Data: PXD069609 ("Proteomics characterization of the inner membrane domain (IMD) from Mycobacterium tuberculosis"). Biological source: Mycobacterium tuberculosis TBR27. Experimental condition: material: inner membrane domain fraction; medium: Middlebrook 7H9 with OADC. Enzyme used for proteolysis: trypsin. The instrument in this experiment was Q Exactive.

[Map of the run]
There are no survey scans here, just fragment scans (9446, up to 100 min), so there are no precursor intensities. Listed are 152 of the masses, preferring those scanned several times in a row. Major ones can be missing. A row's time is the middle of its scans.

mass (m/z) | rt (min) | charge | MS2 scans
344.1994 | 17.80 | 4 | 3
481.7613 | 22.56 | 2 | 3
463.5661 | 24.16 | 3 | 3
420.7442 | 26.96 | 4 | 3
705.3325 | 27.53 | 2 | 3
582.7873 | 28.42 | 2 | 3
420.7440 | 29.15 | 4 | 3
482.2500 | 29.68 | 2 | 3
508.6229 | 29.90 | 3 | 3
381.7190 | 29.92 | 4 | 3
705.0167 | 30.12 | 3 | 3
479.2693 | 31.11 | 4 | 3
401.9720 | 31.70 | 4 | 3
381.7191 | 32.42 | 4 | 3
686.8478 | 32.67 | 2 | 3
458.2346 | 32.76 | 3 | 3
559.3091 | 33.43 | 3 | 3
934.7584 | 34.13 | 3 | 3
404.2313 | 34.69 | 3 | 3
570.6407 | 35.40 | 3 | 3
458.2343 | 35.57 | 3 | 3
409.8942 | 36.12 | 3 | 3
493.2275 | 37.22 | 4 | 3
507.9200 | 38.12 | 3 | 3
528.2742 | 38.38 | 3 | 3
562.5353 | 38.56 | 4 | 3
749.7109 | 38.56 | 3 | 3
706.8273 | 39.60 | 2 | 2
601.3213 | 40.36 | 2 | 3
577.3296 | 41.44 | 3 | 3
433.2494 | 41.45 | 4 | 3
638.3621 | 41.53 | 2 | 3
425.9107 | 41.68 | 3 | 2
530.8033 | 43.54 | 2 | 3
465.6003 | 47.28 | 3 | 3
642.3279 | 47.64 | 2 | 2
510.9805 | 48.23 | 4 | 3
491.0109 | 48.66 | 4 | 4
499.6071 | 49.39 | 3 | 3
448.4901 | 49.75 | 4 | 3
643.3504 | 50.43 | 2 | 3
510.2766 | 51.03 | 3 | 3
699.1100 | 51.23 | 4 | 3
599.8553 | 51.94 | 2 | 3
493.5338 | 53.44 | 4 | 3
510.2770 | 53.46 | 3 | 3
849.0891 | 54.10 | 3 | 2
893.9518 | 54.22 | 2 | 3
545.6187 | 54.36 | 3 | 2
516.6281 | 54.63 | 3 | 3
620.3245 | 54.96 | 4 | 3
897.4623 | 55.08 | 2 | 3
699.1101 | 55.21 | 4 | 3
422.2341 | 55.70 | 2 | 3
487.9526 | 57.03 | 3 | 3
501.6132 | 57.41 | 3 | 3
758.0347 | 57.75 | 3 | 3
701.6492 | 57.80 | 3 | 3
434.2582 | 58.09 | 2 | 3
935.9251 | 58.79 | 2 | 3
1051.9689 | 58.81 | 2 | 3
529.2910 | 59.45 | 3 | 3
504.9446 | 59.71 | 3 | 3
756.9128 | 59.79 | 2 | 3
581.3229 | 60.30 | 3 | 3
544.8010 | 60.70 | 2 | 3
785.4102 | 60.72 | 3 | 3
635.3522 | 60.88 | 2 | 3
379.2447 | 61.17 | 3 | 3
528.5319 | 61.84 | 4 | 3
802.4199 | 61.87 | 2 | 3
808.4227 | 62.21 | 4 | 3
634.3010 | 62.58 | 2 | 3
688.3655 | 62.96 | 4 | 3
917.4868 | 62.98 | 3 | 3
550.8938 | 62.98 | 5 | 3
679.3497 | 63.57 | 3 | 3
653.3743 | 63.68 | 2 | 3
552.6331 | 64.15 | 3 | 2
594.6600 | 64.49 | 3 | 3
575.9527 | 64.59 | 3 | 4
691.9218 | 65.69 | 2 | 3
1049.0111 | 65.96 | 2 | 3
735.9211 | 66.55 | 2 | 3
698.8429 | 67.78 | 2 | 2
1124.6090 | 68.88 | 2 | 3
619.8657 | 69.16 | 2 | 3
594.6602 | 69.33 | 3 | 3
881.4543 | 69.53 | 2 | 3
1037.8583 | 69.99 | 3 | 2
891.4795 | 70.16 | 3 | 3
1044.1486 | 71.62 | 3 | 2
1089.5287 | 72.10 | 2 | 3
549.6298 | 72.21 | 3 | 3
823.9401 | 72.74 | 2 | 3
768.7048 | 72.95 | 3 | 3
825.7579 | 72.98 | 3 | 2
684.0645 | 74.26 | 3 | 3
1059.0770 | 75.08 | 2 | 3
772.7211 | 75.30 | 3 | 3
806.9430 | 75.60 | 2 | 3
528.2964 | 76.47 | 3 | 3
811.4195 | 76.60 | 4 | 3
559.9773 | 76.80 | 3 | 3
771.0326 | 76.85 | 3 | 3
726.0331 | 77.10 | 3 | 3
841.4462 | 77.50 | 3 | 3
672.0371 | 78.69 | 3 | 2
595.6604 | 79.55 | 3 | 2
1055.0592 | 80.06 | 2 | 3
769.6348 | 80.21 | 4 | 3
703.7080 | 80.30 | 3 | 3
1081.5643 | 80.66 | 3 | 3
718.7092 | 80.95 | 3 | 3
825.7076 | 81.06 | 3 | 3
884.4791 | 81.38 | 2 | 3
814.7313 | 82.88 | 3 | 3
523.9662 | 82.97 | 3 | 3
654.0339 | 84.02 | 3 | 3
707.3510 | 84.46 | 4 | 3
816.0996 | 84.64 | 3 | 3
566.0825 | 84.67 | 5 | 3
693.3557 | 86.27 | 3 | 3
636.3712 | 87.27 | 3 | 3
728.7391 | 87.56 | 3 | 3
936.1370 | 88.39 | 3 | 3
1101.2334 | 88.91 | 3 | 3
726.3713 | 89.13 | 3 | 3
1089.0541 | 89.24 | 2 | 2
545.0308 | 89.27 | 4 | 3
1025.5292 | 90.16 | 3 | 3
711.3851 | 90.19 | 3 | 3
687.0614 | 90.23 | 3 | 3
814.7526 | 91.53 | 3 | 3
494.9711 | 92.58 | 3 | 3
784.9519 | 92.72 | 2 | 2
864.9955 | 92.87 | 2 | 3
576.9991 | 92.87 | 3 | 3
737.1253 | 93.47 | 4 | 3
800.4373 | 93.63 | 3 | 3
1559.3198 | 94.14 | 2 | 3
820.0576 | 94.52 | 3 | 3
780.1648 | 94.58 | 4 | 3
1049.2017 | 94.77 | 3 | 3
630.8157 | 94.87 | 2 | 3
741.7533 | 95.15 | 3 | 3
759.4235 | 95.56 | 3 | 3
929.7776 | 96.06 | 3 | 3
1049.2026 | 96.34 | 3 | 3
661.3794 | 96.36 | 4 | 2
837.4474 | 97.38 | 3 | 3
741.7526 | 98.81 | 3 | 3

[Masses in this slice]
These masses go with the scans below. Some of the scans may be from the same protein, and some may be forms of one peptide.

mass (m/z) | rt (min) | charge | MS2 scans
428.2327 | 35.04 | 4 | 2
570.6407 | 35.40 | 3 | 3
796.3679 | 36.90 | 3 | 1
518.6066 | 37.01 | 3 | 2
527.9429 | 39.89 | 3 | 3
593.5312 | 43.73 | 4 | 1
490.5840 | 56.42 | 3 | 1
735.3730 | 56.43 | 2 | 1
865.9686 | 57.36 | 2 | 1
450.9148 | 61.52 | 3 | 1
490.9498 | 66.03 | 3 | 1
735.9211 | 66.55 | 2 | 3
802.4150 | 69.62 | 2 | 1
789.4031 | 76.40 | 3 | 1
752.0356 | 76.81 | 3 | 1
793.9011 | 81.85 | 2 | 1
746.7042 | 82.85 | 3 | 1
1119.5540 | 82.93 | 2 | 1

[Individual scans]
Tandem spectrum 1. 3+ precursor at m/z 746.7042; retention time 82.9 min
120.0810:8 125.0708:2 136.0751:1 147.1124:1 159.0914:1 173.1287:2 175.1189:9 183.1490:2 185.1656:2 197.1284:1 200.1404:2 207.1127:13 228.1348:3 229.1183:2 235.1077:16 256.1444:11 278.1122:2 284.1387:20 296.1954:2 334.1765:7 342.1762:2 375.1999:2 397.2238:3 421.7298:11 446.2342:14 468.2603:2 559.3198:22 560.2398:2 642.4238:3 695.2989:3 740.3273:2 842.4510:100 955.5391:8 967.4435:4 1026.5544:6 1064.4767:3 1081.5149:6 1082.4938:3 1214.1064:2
Sequence: SFVENYNLNMAIPWIAAER
How sure: very high, 99%
Protein: Biotin-dependent long chain acyl-coenzyme A carboxylase beta4 subunit (accD4, O53578)
Peak annotations: 842.45: y7 | 559.32: y5 | 284.14: internal PW | 235.11: b2 | 446.23: y4 | 207.11: a2 | 256.14: internal PW-CO | 421.73: y7²⁺ | 175.12: y1 | 120.08: imm F | 955.54: y8 | 334.18: b3 | 1081.51: b9 | 1026.55: y9 | 967.44: b8 | 397.22: internal IPW | 1064.48: b9-NH3 | 228.13: internal NL | 375.20: y3 | 278.11: internal NY | 740.33: b6 | 468.26: internal AIPW | 560.24: b5-NH3 | 342.18: internal NLN | 229.12: internal VE | 200.14: internal NL-CO | 136.08: imm Y | 159.09: imm W

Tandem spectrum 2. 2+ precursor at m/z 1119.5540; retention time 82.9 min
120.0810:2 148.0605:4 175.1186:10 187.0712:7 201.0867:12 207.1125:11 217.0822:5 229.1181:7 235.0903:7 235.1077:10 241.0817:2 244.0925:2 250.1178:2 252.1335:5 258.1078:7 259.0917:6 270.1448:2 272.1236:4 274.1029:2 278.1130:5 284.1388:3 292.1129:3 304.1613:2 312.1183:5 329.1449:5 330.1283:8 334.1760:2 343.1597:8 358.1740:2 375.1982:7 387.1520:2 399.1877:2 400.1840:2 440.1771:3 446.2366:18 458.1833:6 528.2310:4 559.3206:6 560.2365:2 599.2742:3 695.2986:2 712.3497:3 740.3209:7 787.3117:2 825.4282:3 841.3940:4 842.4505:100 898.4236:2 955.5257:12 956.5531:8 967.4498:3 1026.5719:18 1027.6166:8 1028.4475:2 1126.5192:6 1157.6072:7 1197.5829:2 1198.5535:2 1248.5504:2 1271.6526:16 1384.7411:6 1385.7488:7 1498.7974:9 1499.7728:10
Same neutral mass as scan 1, in a different charge state and at about the same time. Recurring here: that scan's b8, y1, y3, y4, y5, y7, y8 and y9.
Sequence: SFVENYNLNMAIPWIAAER
How sure: very high, 99%
Protein: Biotin-dependent long chain acyl-coenzyme A carboxylase beta4 subunit (accD4, O53578)
Peak annotations: 842.45: y7 | 446.24: y4 | 1026.57: y9 | 1271.65: y11 | 955.53: y8 | 201.09: internal AE | 207.11: a2 | 175.12: y1 | 235.11: b2 | 343.16: internal VEN | 1157.61: y10 | 740.32: b6 | 375.20: y3 | 1385.75: y12 isotope | 229.12: internal VE | 559.32: y5 | 1384.74: y12 | 278.11: internal NY | 272.12: internal AAE | 967.45: b8 | 284.14: internal PW | 825.43: y7-NH3 | 120.08: imm F | 250.12: internal NY-CO | 244.09: internal EN | 334.18: b3 | 358.17: y3-NH3 | 304.16: y2 | 560.24: b5-NH3

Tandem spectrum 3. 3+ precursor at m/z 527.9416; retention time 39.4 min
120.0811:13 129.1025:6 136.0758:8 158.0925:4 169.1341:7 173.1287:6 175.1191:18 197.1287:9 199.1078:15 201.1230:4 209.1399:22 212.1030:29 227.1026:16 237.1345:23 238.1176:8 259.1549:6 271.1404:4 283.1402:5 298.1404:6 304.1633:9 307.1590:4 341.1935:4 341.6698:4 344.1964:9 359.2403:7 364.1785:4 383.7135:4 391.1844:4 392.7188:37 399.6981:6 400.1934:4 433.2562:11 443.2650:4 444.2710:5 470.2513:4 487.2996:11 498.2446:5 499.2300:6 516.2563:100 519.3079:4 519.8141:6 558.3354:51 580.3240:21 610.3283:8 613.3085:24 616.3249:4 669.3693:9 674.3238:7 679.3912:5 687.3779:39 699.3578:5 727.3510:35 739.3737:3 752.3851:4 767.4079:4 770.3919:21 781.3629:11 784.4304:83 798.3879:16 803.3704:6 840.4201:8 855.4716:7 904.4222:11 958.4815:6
Sequence: RFPDPNAPEAQAIR
How sure: very high, 99%
Protein: Biotin-dependent long chain acyl-coenzyme A carboxylase beta4 subunit (accD4, O53578)
Peak annotations: 516.26: b4 | 784.43: y7 | 558.34: y5 | 687.38: y6 | 392.72: y7²⁺ | 727.35: b6 | 212.10: internal PN | 613.31: b5 | 770.39: a7 | 175.12: y1 | 227.10: internal PE | 798.39: b7 | 199.11: internal PE-CO | 120.08: imm F | 487.30: y4 | 781.36: b7-NH3 | 344.20: y6²⁺ | 669.37: y6-H2O | 610.33: internal PEAQAI | 359.24: y3 | 855.47: y8 | 499.23: b4-NH3 | 399.70: b7²⁺ | 298.14: internal APE | 699.36: a6 | 498.24: b4-H2O | 283.14: internal PNA | 158.09: y1-NH3 | 391.18: b7-NH3²⁺ | 767.41: y7-NH3 | 307.16: b5²⁺ | 400.19: b7²⁺ isotope | 271.14: internal AQA | 383.71: y7-H2O²⁺ | 364.18: b6²⁺

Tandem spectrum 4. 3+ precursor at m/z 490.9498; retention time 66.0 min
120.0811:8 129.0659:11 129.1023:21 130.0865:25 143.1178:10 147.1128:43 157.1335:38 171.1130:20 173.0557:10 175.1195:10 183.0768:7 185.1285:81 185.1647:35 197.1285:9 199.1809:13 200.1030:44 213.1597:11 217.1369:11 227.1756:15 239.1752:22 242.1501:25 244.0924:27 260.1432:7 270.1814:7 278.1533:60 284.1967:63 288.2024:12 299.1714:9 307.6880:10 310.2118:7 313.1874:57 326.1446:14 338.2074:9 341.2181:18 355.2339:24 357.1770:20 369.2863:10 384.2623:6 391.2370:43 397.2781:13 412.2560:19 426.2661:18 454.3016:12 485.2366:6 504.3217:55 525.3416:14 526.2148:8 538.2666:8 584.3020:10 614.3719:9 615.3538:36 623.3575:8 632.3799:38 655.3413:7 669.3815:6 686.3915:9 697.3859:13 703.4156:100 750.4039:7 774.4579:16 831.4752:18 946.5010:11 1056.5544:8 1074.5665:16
Sequence: IAVIGADGAAQLLMK
How sure: very high, 99%
Protein: Biotin-dependent long chain acyl-coenzyme A carboxylase beta4 subunit (accD4, O53578)
Peak annotations: 703.42: y6 | 185.13: b2 | 284.20: b3 | 278.15: y2 | 313.19: internal AQL | 504.32: y4 | 200.10: internal AQ | 391.24: y3 | 147.11: y1 | 157.13: a2 | 632.38: y5 | 615.35: y5-NH3 | 185.16: internal VI-CO | 244.09: internal GAD | 242.15: internal QL | 130.09: y1-NH3 | 355.23: internal QLL | 129.10: y1-H2O | 171.11: internal AV | 357.18: internal IGAD | 341.22: internal AVIG | 831.48: y8 | 426.27: internal AQLL | 1074.57: y11 | 774.46: y7 | 227.18: internal LL | 525.34: b6 | 199.18: internal LL-CO | 397.28: b4 | 697.39: b8 | 454.30: b5 | 213.16: internal VI | 129.07: internal GA | 946.50: y9 | 173.06: internal DG | 369.29: a4 | 143.12: internal AV-CO | 686.39: y6-NH3 | 1056.55: y11-H2O | 270.18: internal VIG | 260.14: y2-H2O

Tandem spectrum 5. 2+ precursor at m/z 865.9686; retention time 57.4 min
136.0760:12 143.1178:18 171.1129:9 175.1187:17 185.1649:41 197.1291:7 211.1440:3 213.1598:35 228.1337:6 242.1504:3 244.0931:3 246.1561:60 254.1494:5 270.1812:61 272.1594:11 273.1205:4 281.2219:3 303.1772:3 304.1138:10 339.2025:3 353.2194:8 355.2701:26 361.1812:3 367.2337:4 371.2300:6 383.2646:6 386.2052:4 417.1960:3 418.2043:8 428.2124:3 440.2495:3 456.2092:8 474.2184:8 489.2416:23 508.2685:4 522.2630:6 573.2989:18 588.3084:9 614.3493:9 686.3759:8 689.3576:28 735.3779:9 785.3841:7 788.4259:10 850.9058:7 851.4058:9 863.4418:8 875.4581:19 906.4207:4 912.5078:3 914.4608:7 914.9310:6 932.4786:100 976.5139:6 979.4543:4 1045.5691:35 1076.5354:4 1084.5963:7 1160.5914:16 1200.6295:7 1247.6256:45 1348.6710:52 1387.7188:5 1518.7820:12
Sequence: LVGITSDIGSVTVAGDAR
How sure: very high, 99%
Protein: Putative lipoprotein LpqE (lpqE, P9WK63)
Peak annotations: 932.48: y10 | 270.18: b3 | 246.16: y2 | 1348.67: y14 | 1247.63: y13 | 185.16: a2 | 213.16: b2 | 1045.57: y11 | 689.36: y7 | 355.27: a4 | 489.24: y5 | 875.46: y9 | 143.12: internal GI-CO | 175.12: y1 | 1160.59: y12 | 1518.78: y16 | 272.16: internal GIT | 788.43: y8 | 304.11: internal TSD | 588.31: y6 | 171.11: internal GI | 686.38: b7 | 418.20: y4 | 914.46: y10-H2O | 228.13: internal VAG | 383.26: b4 | 371.23: internal VGIT | 254.15: internal GIT-H2O | 244.09: internal AGD | 361.18: y3 | 417.20: internal ITSD

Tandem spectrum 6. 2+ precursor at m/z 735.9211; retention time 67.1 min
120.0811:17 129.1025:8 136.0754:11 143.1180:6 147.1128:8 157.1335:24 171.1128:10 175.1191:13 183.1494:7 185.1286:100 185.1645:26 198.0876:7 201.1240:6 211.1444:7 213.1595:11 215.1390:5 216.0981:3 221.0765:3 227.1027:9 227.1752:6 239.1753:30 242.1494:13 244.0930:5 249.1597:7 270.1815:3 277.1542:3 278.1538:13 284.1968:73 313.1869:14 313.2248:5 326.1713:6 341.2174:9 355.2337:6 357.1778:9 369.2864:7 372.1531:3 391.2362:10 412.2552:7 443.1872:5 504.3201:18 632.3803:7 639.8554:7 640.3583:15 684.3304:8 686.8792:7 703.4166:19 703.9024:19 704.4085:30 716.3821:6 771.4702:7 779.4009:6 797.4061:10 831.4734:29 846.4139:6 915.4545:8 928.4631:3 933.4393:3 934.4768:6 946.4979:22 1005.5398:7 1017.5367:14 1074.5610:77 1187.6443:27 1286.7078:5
Same neutral mass as scan 4, at another charge. Recurring here: that scan's y2, y3, y4, y5, y6, y8, y9 and y11.
Sequence: IAVIGADGAAQLLMK
How sure: very high, 99%
Protein: Biotin-dependent long chain acyl-coenzyme A carboxylase beta4 subunit (accD4, O53578)
Peak annotations: 185.13: b2 | 1074.56: y11 | 284.20: b3 | 831.47: y8 | 1187.64: y12 | 185.16: internal VI-CO | 157.13: a2 | 946.50: y9 | 703.42: y6 | 504.32: y4 | 640.36: b7 | 313.19: internal AQL | 1017.54: y10 | 278.15: y2 | 242.15: internal QL | 213.16: internal VI | 171.11: internal AV | 391.24: y3 | 341.22: internal AVIG | 357.18: internal IGAD | 147.11: y1 | 129.10: y1-H2O | 632.38: y5 | 143.12: internal AV-CO | 227.18: internal LL | 355.23: internal QLL | 244.09: internal GAD | 1286.71: y13 | 270.18: internal VIG

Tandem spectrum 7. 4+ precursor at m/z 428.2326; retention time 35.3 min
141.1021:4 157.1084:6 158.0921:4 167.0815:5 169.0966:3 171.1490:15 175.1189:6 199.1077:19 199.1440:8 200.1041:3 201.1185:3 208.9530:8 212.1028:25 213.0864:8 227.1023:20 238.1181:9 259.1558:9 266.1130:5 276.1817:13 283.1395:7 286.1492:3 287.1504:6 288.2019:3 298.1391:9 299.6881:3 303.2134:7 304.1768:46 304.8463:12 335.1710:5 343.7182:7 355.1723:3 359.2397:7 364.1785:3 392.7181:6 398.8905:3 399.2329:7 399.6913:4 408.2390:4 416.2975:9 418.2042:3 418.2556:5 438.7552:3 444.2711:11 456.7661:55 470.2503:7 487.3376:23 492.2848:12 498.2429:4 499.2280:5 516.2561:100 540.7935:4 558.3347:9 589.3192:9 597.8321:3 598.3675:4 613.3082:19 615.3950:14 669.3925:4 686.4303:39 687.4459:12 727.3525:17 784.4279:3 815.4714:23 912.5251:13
Against scan 3, the neutral mass is about 128.10 Da heavier. The peaks in common include scan 3's b4, b5, b6 and b6²⁺. Shifted by that mass: scan 3's y1 to 303.21 (y2 here), y3 to 487.34 (y4 here), y4 to 615.40 (y5 here), y5 to 686.43 (y6 here), y6 to 815.47 (y7 here).
Sequence: RFPDPNAPEAQAIRK
How sure: very high, 99%
Protein: Biotin-dependent long chain acyl-coenzyme A carboxylase beta4 subunit (accD4, O53578)
Peak annotations: 516.26: b4 | 456.77: y8²⁺ | 304.18: b2 | 686.43: y6 | 212.10: internal PN | 815.47: y7 | 487.34: y4 | 227.10: internal PE | 199.11: internal PE-CO | 613.31: b5 | 727.35: b6 | 615.40: y5 | 276.18: a2 | 912.53: y8 | 304.85: y8³⁺ | 492.28: y9²⁺ | 298.14: internal APE | 589.32: y11-NH3²⁺ | 416.30: y3 | 213.09: internal PD | 303.21: y2 | 343.72: y6²⁺ | 283.14: internal PNA | 399.23: y7-H2O²⁺ | 287.15: b2-NH3 | 499.23: b4-NH3 | 408.24: y7²⁺ | 498.24: b4-H2O | 540.79: y10-NH3²⁺ | 598.37: y5-NH3 | 141.10: internal AP-CO | 355.17: b6-H2O²⁺ | 364.18: b6²⁺ | 597.83: y11²⁺ | 201.12: b3²⁺ | 299.69: y5-NH3²⁺ | 398.89: y11³⁺ | 169.10: internal AP | 200.10: internal AQ

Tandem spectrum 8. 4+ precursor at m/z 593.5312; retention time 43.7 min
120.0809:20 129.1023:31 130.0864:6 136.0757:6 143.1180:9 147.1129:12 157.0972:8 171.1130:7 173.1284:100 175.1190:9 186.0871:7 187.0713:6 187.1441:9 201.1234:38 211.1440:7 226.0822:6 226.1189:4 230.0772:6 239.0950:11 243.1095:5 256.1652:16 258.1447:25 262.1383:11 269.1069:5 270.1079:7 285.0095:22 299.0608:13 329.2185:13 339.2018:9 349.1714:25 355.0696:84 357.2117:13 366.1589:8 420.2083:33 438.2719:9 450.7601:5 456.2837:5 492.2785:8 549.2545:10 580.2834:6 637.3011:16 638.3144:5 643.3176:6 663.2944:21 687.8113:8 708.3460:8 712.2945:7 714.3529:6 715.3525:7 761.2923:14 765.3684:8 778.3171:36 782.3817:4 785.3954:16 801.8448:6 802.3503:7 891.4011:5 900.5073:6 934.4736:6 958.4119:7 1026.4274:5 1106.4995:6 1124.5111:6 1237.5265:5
Sequence: TVGVVANQPMHMSGAIDNEASDK
How sure: very high, 99%
Protein: Biotin-dependent long chain acyl-coenzyme A carboxylase beta4 subunit (accD4, O53578)
Peak annotations: 173.13: a2 | 201.12: b2 | 778.32: y7 | 420.21: y4 | 129.10: y1-H2O | 349.17: y3 | 258.14: b3 | 663.29: y6 | 256.17: internal VGV | 761.29: y7-NH3 | 329.22: a4 | 357.21: b4 | 147.11: y1 | 262.14: y2 | 549.25: y5 | 438.27: b5-H2O | 339.20: b4-H2O | 143.12: internal VA-CO | 687.81: y13²⁺ | 157.10: internal VG | 366.16: internal PMH | 171.11: internal VA | 186.09: internal AN | 802.35: y15²⁺ isotope | 958.41: y18²⁺ | 230.08: internal DN | 801.84: y15²⁺ | 1106.50: y11 | 130.09: y1-NH3 | 456.28: b5 | 269.11: internal MH | 243.11: internal NQ | 1237.53: y12 | 891.40: y8 | 226.12: internal QP

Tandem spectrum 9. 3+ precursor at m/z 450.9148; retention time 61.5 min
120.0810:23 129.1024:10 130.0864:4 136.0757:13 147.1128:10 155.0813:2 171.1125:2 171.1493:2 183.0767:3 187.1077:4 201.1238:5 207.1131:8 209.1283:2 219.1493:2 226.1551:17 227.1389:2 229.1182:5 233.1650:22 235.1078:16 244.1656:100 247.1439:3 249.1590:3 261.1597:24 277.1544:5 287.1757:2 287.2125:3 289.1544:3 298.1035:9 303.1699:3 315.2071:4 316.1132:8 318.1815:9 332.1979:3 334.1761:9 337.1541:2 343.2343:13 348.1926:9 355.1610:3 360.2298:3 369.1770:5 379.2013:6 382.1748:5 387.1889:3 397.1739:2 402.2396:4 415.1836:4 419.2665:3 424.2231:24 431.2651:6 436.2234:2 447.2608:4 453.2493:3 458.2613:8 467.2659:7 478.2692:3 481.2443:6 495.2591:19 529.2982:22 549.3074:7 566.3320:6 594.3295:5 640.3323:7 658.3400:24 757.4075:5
Sequence: FLYAVVEADVPK
How sure: very high, 99%
Protein: Biotin-dependent long chain acyl-coenzyme A carboxylase beta4 subunit (accD4, O53578)
Peak annotations: 244.17: y2 | 658.34: y6 | 424.22: b3 | 261.16: b2 | 120.08: imm F | 233.17: a2 | 529.30: y5 | 495.26: b4 | 226.16: y2-H2O | 235.11: internal YA | 343.23: y3 | 136.08: imm Y | 129.10: y1-H2O | 147.11: y1 | 334.18: internal YAV | 298.10: internal EAD-H2O | 348.19: internal LYA | 316.11: internal EAD | 458.26: y4 | 207.11: internal YA-CO | 640.33: y6-H2O | 467.27: a4 | 566.33: a5 | 229.12: internal VE | 277.15: internal LY | 594.33: b5 | 201.12: internal VE-CO | 757.41: y7 | 415.18: internal VEAD | 447.26: internal LYAV | 130.09: y1-NH3 | 249.16: internal LY-CO | 171.11: internal AV | 227.14: y2-NH3

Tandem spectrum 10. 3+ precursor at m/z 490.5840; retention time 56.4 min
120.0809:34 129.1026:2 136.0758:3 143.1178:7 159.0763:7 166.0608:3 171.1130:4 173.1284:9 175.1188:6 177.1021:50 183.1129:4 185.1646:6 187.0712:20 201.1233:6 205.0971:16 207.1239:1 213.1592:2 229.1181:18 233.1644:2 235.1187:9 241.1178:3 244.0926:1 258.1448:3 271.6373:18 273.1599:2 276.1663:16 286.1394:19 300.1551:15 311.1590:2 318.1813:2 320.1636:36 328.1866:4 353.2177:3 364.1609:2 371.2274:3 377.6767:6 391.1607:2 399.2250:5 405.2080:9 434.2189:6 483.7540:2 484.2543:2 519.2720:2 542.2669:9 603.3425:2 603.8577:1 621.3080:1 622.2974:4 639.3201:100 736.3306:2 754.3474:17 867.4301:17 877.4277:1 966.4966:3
Sequence: GFIDAVIDPHETR
How sure: very high, 99%
Protein: Biotin-dependent long chain acyl-coenzyme A carboxylase beta4 subunit (accD4, O53578)
Peak annotations: 639.32: y5 | 177.10: a2 | 320.16: y5²⁺ | 120.08: imm F | 187.07: internal DA | 286.14: internal DAV | 229.12: internal ID | 271.64: y4²⁺ | 754.35: y6 | 867.43: y7 | 205.10: b2 | 276.17: y2 | 300.16: internal IDA | 542.27: y4 | 235.12: internal PH | 405.21: y3 | 159.08: internal DA-CO | 143.12: internal AV-CO | 434.22: y7²⁺ | 175.12: y1 | 201.12: internal ID-CO | 185.16: internal VI-CO | 377.68: y6²⁺ | 399.23: internal IDAV | 328.19: internal VID | 171.11: internal AV | 622.30: y5-NH3 | 966.50: y8 | 364.16: internal PHE | 213.16: internal VI | 318.18: b3 | 519.27: y9²⁺ | 311.16: y5-H2O²⁺ | 483.75: y8²⁺ | 736.33: y6-H2O | 621.31: y5-H2O | 207.12: internal PH-CO

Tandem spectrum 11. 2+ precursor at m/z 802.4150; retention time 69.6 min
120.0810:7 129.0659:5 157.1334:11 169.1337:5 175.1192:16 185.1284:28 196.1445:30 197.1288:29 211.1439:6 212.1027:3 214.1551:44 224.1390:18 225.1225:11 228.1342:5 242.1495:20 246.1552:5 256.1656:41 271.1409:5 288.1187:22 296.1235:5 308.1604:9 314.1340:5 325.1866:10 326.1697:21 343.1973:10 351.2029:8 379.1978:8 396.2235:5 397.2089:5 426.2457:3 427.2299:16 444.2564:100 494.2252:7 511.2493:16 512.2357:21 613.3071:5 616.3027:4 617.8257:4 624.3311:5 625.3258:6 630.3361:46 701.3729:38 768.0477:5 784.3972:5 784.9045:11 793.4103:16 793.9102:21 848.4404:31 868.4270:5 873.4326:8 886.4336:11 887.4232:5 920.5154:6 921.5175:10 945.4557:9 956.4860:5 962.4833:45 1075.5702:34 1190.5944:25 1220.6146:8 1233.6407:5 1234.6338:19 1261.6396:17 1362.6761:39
Sequence: QLTADLNFAWPTAR
How sure: very high, 99%
Protein: Biotin-dependent long chain acyl-coenzyme A carboxylase beta4 subunit (accD4, O53578)
Peak annotations: 444.26: y4 | 630.34: y5 | 962.48: y8 | 214.16: a2 | 1362.68: y12 | 701.37: y6 | 1075.57: y9 | 848.44: y7 | 1190.59: y10 | 288.12: internal TAD | 793.91: prec-H2O²⁺ isotope | 326.17: b3-NH3 | 512.24: b5-NH3 | 242.15: b2 | 224.14: b2-H2O | 1261.64: y11 | 793.41: prec-H2O²⁺ | 511.25: b5-H2O | 175.12: y1 | 427.23: y4-NH3 | 886.43: b8-NH3 | 225.12: b2-NH3 | 325.19: b3-H2O | 343.20: b3 | 945.46: y8-NH3 | 120.08: imm F | 246.16: y2 | 397.21: b4-NH3 | 228.13: internal LN | 624.33: b6-H2O | 887.42: b8-NH3 isotope | 613.31: y5-NH3 | 956.49: b9-H2O | 396.22: b4-H2O | 426.25: y4-H2O

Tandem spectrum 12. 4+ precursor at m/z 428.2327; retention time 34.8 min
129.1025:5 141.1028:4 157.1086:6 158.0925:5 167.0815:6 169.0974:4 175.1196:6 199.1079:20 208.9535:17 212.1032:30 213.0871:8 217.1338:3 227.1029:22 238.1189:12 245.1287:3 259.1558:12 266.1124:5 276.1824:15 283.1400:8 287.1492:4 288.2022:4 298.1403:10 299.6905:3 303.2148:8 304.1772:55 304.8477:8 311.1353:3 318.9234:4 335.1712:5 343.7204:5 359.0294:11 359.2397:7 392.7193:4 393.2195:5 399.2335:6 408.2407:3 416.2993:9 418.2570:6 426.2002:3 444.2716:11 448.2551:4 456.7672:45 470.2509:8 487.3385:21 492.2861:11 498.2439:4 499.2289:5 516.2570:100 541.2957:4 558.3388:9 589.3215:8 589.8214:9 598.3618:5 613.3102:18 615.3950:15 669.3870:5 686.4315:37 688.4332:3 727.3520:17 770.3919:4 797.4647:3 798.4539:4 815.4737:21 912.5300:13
Same precursor as scan 7. Shared peaks include scan 7's y6, y6²⁺, y7, y7²⁺, y8, y8²⁺, y8³⁺ and y9²⁺.
Sequence: RFPDPNAPEAQAIRK
How sure: very high, 99%
Protein: Biotin-dependent long chain acyl-coenzyme A carboxylase beta4 subunit (accD4, O53578)
Peak annotations: 516.26: b4 | 304.18: b2 | 456.77: y8²⁺ | 686.43: y6 | 212.10: internal PN | 227.10: internal PE | 487.34: y4 | 815.47: y7 | 199.11: internal PE-CO | 613.31: b5 | 727.35: b6 | 615.40: y5 | 276.18: a2 | 912.53: y8 | 492.29: y9²⁺ | 298.14: internal APE | 416.30: y3 | 589.82: y11-NH3²⁺ isotope | 303.21: y2 | 213.09: internal PD | 589.32: y11-NH3²⁺ | 304.85: y8³⁺ | 283.14: internal PNA | 399.23: y7-H2O²⁺ | 129.10: y1-H2O | 343.72: y6²⁺ | 499.23: b4-NH3 | 287.15: b2-NH3 | 141.10: internal AP-CO | 448.26: y8-NH3²⁺ | 498.24: b4-H2O | 798.45: y7-NH3 | 169.10: internal AP | 217.13: internal FP-CO | 797.46: y7-H2O | 408.24: y7²⁺ | 245.13: internal FP | 299.69: y5-NH3²⁺ | 426.20: internal PEAQ

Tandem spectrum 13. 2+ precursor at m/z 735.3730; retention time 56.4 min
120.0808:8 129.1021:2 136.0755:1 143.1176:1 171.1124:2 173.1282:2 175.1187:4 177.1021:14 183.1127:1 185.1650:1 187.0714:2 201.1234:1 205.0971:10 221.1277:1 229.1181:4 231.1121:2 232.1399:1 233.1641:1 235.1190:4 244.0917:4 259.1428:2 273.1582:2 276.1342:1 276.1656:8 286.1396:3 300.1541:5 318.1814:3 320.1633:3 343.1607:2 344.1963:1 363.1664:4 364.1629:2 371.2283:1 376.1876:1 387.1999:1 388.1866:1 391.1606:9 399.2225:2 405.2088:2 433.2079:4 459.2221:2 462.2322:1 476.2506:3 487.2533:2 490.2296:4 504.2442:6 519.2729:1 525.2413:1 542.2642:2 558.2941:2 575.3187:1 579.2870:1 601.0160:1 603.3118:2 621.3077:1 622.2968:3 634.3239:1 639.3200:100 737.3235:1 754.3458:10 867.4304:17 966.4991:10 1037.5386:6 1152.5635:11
Same neutral mass as scan 10, at another charge and at about the same time. Recurring here: that scan's y2, y3, y4, y5, y6, y7, y8 and y9²⁺.
Sequence: GFIDAVIDPHETR
How sure: very high, 99%
Protein: Biotin-dependent long chain acyl-coenzyme A carboxylase beta4 subunit (accD4, O53578)
Peak annotations: 639.32: y5 | 867.43: y7 | 177.10: a2 | 1152.56: y10 | 205.10: b2 | 966.50: y8 | 754.35: y6 | 276.17: y2 | 120.08: imm F | 1037.54: y9 | 504.24: b5 | 300.15: internal IDA | 229.12: internal ID | 235.12: internal PH | 433.21: b4 | 175.12: y1 | 318.18: b3 | 622.30: y5-NH3 | 286.14: internal DAV | 476.25: a5 | 603.31: b6 | 259.14: y2-NH3 | 542.26: y4 | 399.22: internal IDAV | 187.07: internal DA | 364.16: internal PHE | 405.21: y3 | 171.11: internal AV | 201.12: internal ID-CO | 376.19: internal FID | 575.32: a6 | 143.12: internal AV-CO | 387.20: y3-H2O | 519.27: y9²⁺ | 737.32: y6-NH3 | 621.31: y5-H2O | 388.19: y3-NH3 | 525.24: y4-NH3

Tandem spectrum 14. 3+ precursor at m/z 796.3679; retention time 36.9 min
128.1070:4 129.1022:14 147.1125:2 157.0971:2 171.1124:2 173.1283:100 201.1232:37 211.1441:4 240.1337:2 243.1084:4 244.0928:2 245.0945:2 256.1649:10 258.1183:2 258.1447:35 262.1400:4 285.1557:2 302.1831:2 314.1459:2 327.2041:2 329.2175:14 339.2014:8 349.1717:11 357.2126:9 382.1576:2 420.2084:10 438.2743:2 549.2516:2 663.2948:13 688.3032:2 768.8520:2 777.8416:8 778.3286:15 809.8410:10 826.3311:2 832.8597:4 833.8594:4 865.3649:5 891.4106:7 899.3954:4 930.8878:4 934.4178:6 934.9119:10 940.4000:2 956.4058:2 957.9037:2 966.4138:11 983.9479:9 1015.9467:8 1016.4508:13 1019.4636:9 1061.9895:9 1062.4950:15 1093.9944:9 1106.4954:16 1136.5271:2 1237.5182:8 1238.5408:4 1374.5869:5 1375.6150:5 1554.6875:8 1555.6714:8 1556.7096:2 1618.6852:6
Against scan 8, the neutral mass is about 15.99 Da heavier. Recurring here: scan 8's y2, y3, y4, y5, y6, y7, y8 and y11. Moved by the same mass, divided by the ion's charge: scan 8's y15²⁺ to 809.84, y18²⁺ to 966.41.
Sequence: TVGVVANQPM[+15.9949]HMSGAIDNEASDK
How sure: high, 95%
Protein: Biotin-dependent long chain acyl-coenzyme A carboxylase beta4 subunit (accD4, O53578)
Peak annotations: 173.13: a2 | 201.12: b2 | 258.14: b3 | 1106.50: y11 | 778.33: y7 | 1062.50: y21-CH4SO²⁺ isotope | 329.22: a4 | 129.10: y1-H2O | 1016.45: y19²⁺ isotope | 663.29: y6 | 966.41: y18²⁺ | 349.17: y3 | 420.21: y4 | 934.91: y18-CH4SO²⁺ isotope | 256.16: internal VGV | 809.84: y15²⁺ | 357.21: b4 | 983.95: y19-CH4SO²⁺ | 1019.46: y10 | 1093.99: y21²⁺ | 1061.99: y21-CH4SO²⁺ | 1554.69: y15-CH4SO | 777.84: y15-CH4SO²⁺ | 339.20: b4-H2O | 1015.95: y19²⁺ | 1555.67: y15-CH4SO isotope | 891.41: y8 | 934.42: y18-CH4SO²⁺ | 1618.69: y15 | 1374.59: y13 | 865.36: y16-NH3²⁺ | 262.14: y2 | 243.11: internal NQ | 930.89: y17²⁺ | 327.20: internal GVVA | 285.16: internal VAN | 157.10: internal VG | 240.13: b3-H2O | 549.25: y5 | 147.11: y1 | 957.90: y18-NH3²⁺ | 438.27: b5-H2O | 382.16: internal PM[+15.9949]H | 314.15: internal ANQ | 245.09: internal PM[+15.9949] | 244.09: internal NE | 171.11: internal VA

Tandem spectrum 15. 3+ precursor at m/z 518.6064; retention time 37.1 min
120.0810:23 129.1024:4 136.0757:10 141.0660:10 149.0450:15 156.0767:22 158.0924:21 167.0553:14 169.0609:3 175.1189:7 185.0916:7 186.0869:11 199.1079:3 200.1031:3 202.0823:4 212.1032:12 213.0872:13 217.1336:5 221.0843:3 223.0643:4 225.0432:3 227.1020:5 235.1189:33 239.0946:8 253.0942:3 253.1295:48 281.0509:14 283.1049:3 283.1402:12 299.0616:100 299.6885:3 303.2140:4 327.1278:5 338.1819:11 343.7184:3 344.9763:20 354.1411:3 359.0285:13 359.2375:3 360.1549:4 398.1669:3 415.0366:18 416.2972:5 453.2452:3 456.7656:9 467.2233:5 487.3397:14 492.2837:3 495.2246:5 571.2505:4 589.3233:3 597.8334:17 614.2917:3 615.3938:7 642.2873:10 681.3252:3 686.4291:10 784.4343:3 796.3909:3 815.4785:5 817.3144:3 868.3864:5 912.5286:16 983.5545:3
Compared with scan 7, this peptide measures about 156.10 Da lighter. Recurring here: that scan's y5, y6, y6²⁺, y7, y8, y8²⁺, y9²⁺ and y11²⁺. Moved by the same mass: scan 7's b4 to 360.15 (b3 here), b6 to 571.25 (b5 here).
Sequence: FPDPNAPEAQAIRK
How sure: very high, 99%
Protein: Biotin-dependent long chain acyl-coenzyme A carboxylase beta4 subunit (accD4, O53578)
Peak annotations: 120.08: imm F | 597.83: y11²⁺ | 912.53: y8 | 487.34: y4 | 283.14: internal PNA | 686.43: y6 | 642.29: b6 | 456.77: y8²⁺ | 615.39: y5 | 815.48: y7 | 416.30: y3 | 495.22: internal PDPNA | 868.39: b8 | 217.13: a2 | 327.13: internal DPN | 571.25: b5 | 129.10: y1-H2O | 360.15: b3 | 303.21: y2 | 398.17: internal DPNA | 343.72: y6²⁺ | 983.55: y9 | 492.28: y9²⁺ | 589.32: y11-NH3²⁺ | 299.69: y5-NH3²⁺ | 614.29: a6

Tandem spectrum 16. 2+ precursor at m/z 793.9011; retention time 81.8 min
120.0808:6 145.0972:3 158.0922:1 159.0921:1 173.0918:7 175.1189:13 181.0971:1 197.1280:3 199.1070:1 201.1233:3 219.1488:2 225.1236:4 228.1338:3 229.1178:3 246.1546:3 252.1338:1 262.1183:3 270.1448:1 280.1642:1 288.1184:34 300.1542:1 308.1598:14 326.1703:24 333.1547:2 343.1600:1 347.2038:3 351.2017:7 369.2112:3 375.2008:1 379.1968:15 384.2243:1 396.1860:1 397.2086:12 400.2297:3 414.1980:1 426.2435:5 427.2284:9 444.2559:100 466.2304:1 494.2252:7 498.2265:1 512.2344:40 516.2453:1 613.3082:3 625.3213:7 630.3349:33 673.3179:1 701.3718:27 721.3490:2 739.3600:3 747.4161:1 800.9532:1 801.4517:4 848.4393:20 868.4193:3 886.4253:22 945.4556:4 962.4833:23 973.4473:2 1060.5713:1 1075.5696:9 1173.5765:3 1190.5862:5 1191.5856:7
Compared with scan 11, the neutral mass is about 17.03 Da lighter. Shared peaks include that scan's y2, y4, y5, y6, y7, y8, y9 and y10. Shifted by that mass: scan 11's b2 to 225.12, b3 to 326.17.
Sequence: [-17.0265]-QLTADLNFAWPTAR
How sure: very high, 99%
Protein: Biotin-dependent long chain acyl-coenzyme A carboxylase beta4 subunit (accD4, O53578)
Peak annotations: 444.26: y4 | 512.23: b5 | 288.12: internal TAD | 630.33: y5 | 701.37: y6 | 326.17: b3 | 962.48: y8 | 886.43: b8 | 848.44: y7 | 379.20: b4-H2O | 308.16: b3-H2O | 175.12: y1 | 397.21: b4 | 427.23: y4-NH3 | 1075.57: y9 | 494.23: b5-H2O | 173.09: internal TA | 1191.59: y10 isotope | 625.32: b6 | 120.08: imm F | 1190.59: y10 | 426.24: y4-H2O | 225.12: b2 | 945.46: y8-NH3 | 246.15: y2 | 262.12: internal NF | 868.42: b8-H2O | 201.12: internal DL-CO | 228.13: internal LN | 347.20: y3 | 197.13: a2 | 1173.58: y10-NH3 | 613.31: y5-NH3 | 369.21: a4 | 739.36: b7 | 145.10: internal TA-CO | 229.12: internal DL | 721.35: b7-H2O | 333.15: internal NFA | 158.09: y1-NH3 | 252.13: internal PTA-H2O | 270.14: internal PTA | 300.15: internal ADL | 375.20: internal LNF | 414.20: internal ADLN | 181.10: internal PT-H2O | 199.11: internal PT | 343.16: internal DLN | 159.09: imm W

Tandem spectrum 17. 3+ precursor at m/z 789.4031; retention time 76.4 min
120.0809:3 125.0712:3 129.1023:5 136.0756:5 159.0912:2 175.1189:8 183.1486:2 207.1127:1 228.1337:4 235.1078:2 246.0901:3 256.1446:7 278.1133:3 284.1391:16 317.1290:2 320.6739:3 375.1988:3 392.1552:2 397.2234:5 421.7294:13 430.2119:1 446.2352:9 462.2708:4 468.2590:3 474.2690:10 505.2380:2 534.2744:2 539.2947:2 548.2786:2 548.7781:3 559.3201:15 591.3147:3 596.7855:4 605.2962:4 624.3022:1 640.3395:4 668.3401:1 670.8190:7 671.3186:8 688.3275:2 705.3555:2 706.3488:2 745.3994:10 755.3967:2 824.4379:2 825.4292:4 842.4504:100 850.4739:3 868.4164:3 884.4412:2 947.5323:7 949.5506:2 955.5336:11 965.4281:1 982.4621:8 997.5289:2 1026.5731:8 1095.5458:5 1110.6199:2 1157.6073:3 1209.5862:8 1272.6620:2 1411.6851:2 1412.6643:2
Compared with scan 2, the neutral mass is about 128.09 Da heavier. The peaks in common include scan 2's y1, y3, y4, y5, y7, y8, y9 and y10. Moved by the same mass: scan 2's b3 to 462.27 (b4 here), b6 to 868.42 (b7 here), b8 to 1095.55 (b9 here).
Sequence: KSFVENYNLNMAIPWIAAER
How sure: very high, 99%
Protein: Biotin-dependent long chain acyl-coenzyme A carboxylase beta4 subunit (accD4, O53578)
Peak annotations: 842.45: y7 | 284.14: internal PW | 559.32: y5 | 421.73: y7²⁺ | 955.53: y8 | 745.40: y6 | 446.24: y4 | 1026.57: y9 | 671.32: b11²⁺ isotope | 1209.59: b10 | 982.46: b8 | 175.12: y1 | 670.82: b11²⁺ | 256.14: internal PW-CO | 1095.55: b9 | 397.22: internal IPW | 136.08: imm Y | 228.13: internal NL | 596.79: b10-NH3²⁺ | 825.43: y7-NH3 | 605.30: b10²⁺ | 462.27: b4 | 120.08: imm F | 591.31: b5 | 868.42: b7 | 548.78: b9²⁺ isotope | 278.11: internal NY | 375.20: y3 | 246.09: internal NM | 1157.61: y10 | 468.26: internal AIPW | 548.28: b9²⁺ | 317.13: internal NMA | 705.36: b6 | 159.09: imm W | 824.44: y7-H2O | 706.35: b6 isotope | 235.11: internal SF | 392.16: internal NYN | 688.33: b6-NH3 | 505.24: internal NYNL | 539.29: internal PWIAA | 668.34: internal PWIAAE | 207.11: internal SF-CO | 965.43: b8-NH3 | 430.21: internal LNMA

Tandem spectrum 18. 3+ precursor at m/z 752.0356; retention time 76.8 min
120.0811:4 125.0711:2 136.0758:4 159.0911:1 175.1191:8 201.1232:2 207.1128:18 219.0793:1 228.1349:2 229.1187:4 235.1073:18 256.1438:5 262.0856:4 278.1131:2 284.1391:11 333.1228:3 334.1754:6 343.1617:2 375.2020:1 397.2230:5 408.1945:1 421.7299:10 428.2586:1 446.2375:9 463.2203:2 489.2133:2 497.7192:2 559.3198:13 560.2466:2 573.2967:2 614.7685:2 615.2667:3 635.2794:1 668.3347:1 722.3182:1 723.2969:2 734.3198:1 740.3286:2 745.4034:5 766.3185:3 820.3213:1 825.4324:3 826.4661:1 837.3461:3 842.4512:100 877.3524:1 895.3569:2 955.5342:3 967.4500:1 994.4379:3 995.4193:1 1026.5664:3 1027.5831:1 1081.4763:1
Relative to scan 2, the neutral mass is about 15.99 Da heavier. Shared peaks include scan 2's b8, y1, y3, y4, y5, y7, y8 and y9.
Sequence: SFVENYNLNM[+15.9949]AIPWIAAER
How sure: very high, 99%
Protein: Biotin-dependent long chain acyl-coenzyme A carboxylase beta4 subunit (accD4, O53578)
Peak annotations: 842.45: y7 | 207.11: a2 | 235.11: b2 | 559.32: y5 | 284.14: internal PW | 421.73: y7²⁺ | 446.24: y4 | 175.12: y1 | 334.18: b3 | 745.40: y6 | 397.22: internal IPW | 256.14: internal PW-CO | 120.08: imm F | 229.12: internal VE | 136.08: imm Y | 262.09: internal NM[+15.9949] | 955.53: y8 | 825.43: y7-NH3 | 333.12: internal NM[+15.9949]A | 1026.57: y9 | 837.35: b7-NH3 | 228.13: internal NL | 278.11: internal NY | 201.12: internal VE-CO | 343.16: internal VEN | 723.30: b6-NH3 | 489.21: internal NLNM[+15.9949] | 740.33: b6 | 463.22: b4 | 1027.58: y9 isotope | 159.09: imm W | 967.45: b8 | 375.20: y3 | 722.32: b6-H2O | 668.33: internal PWIAAE | 219.08: internal M[+15.9949]A

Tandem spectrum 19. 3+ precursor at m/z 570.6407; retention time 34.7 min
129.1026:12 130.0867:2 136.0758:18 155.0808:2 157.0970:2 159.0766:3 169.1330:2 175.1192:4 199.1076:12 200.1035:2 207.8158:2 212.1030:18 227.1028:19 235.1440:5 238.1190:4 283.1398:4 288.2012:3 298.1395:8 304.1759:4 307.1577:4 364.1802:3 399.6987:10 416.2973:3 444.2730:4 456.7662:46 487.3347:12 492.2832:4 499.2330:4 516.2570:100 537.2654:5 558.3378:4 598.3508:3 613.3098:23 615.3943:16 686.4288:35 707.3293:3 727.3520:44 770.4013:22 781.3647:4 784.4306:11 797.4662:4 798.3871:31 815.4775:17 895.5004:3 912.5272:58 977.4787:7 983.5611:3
Same neutral mass as scan 7, at another charge. The peaks in common include scan 7's y3, y4, y5, y6, y7, y8, y8²⁺ and y9²⁺.
Sequence: RFPDPNAPEAQAIRK
How sure: very high, 99%
Protein: Biotin-dependent long chain acyl-coenzyme A carboxylase beta4 subunit (accD4, O53578)
Peak annotations: 516.26: b4 | 912.53: y8 | 456.77: y8²⁺ | 727.35: b6 | 686.43: y6 | 798.39: b7 | 613.31: b5 | 770.40: a7 | 227.10: internal PE | 212.10: internal PN | 815.48: y7 | 615.39: y5 | 487.33: y4 | 199.11: internal PE-CO | 129.10: y1-H2O | 399.70: b7²⁺ | 298.14: internal APE | 499.23: b4-NH3 | 797.47: y7-H2O | 283.14: internal PNA | 304.18: b2 | 307.16: b5²⁺ | 492.28: y9²⁺ | 781.36: b7-NH3 | 416.30: y3 | 983.56: y9 | 364.18: b6²⁺ | 895.50: y8-NH3 | 200.10: internal AQ | 130.09: y1-NH3

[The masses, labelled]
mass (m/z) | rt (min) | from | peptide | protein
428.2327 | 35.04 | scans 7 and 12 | RFPDPNAPEAQAIRK | accD4
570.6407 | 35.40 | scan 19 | RFPDPNAPEAQAIRK | accD4
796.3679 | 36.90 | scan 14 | TVGVVANQPM[+15.9949]HMSGAIDNEASDK | accD4
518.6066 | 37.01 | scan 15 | FPDPNAPEAQAIRK | accD4
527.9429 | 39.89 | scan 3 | RFPDPNAPEAQAIR | accD4
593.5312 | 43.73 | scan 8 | TVGVVANQPMHMSGAIDNEASDK | accD4
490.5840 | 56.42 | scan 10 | GFIDAVIDPHETR | accD4
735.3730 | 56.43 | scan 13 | GFIDAVIDPHETR | accD4
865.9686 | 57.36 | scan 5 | LVGITSDIGSVTVAGDAR | lpqE
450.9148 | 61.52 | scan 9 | FLYAVVEADVPK | accD4
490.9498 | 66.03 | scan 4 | IAVIGADGAAQLLMK | accD4
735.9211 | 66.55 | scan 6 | IAVIGADGAAQLLMK | accD4
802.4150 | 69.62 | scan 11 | QLTADLNFAWPTAR | accD4
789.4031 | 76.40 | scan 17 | KSFVENYNLNMAIPWIAAER | accD4
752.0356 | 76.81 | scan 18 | SFVENYNLNM[+15.9949]AIPWIAAER | accD4
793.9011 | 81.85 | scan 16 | [-17.0265]-QLTADLNFAWPTAR | accD4
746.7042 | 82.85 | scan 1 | SFVENYNLNMAIPWIAAER | accD4
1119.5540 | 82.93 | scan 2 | SFVENYNLNMAIPWIAAER | accD4

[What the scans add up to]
- Scans 1, 2, 3, 4, 6, 7, 8, 9, 10, 11, 12, 13, 14, 15, 16, 17, 18 and 19: 10 peptides of Biotin-dependent long chain acyl-coenzyme A carboxylase beta4 subunit (accD4, O53578). These scans cover residues 324-346, 388-399 and 419-494 of its 522 residues.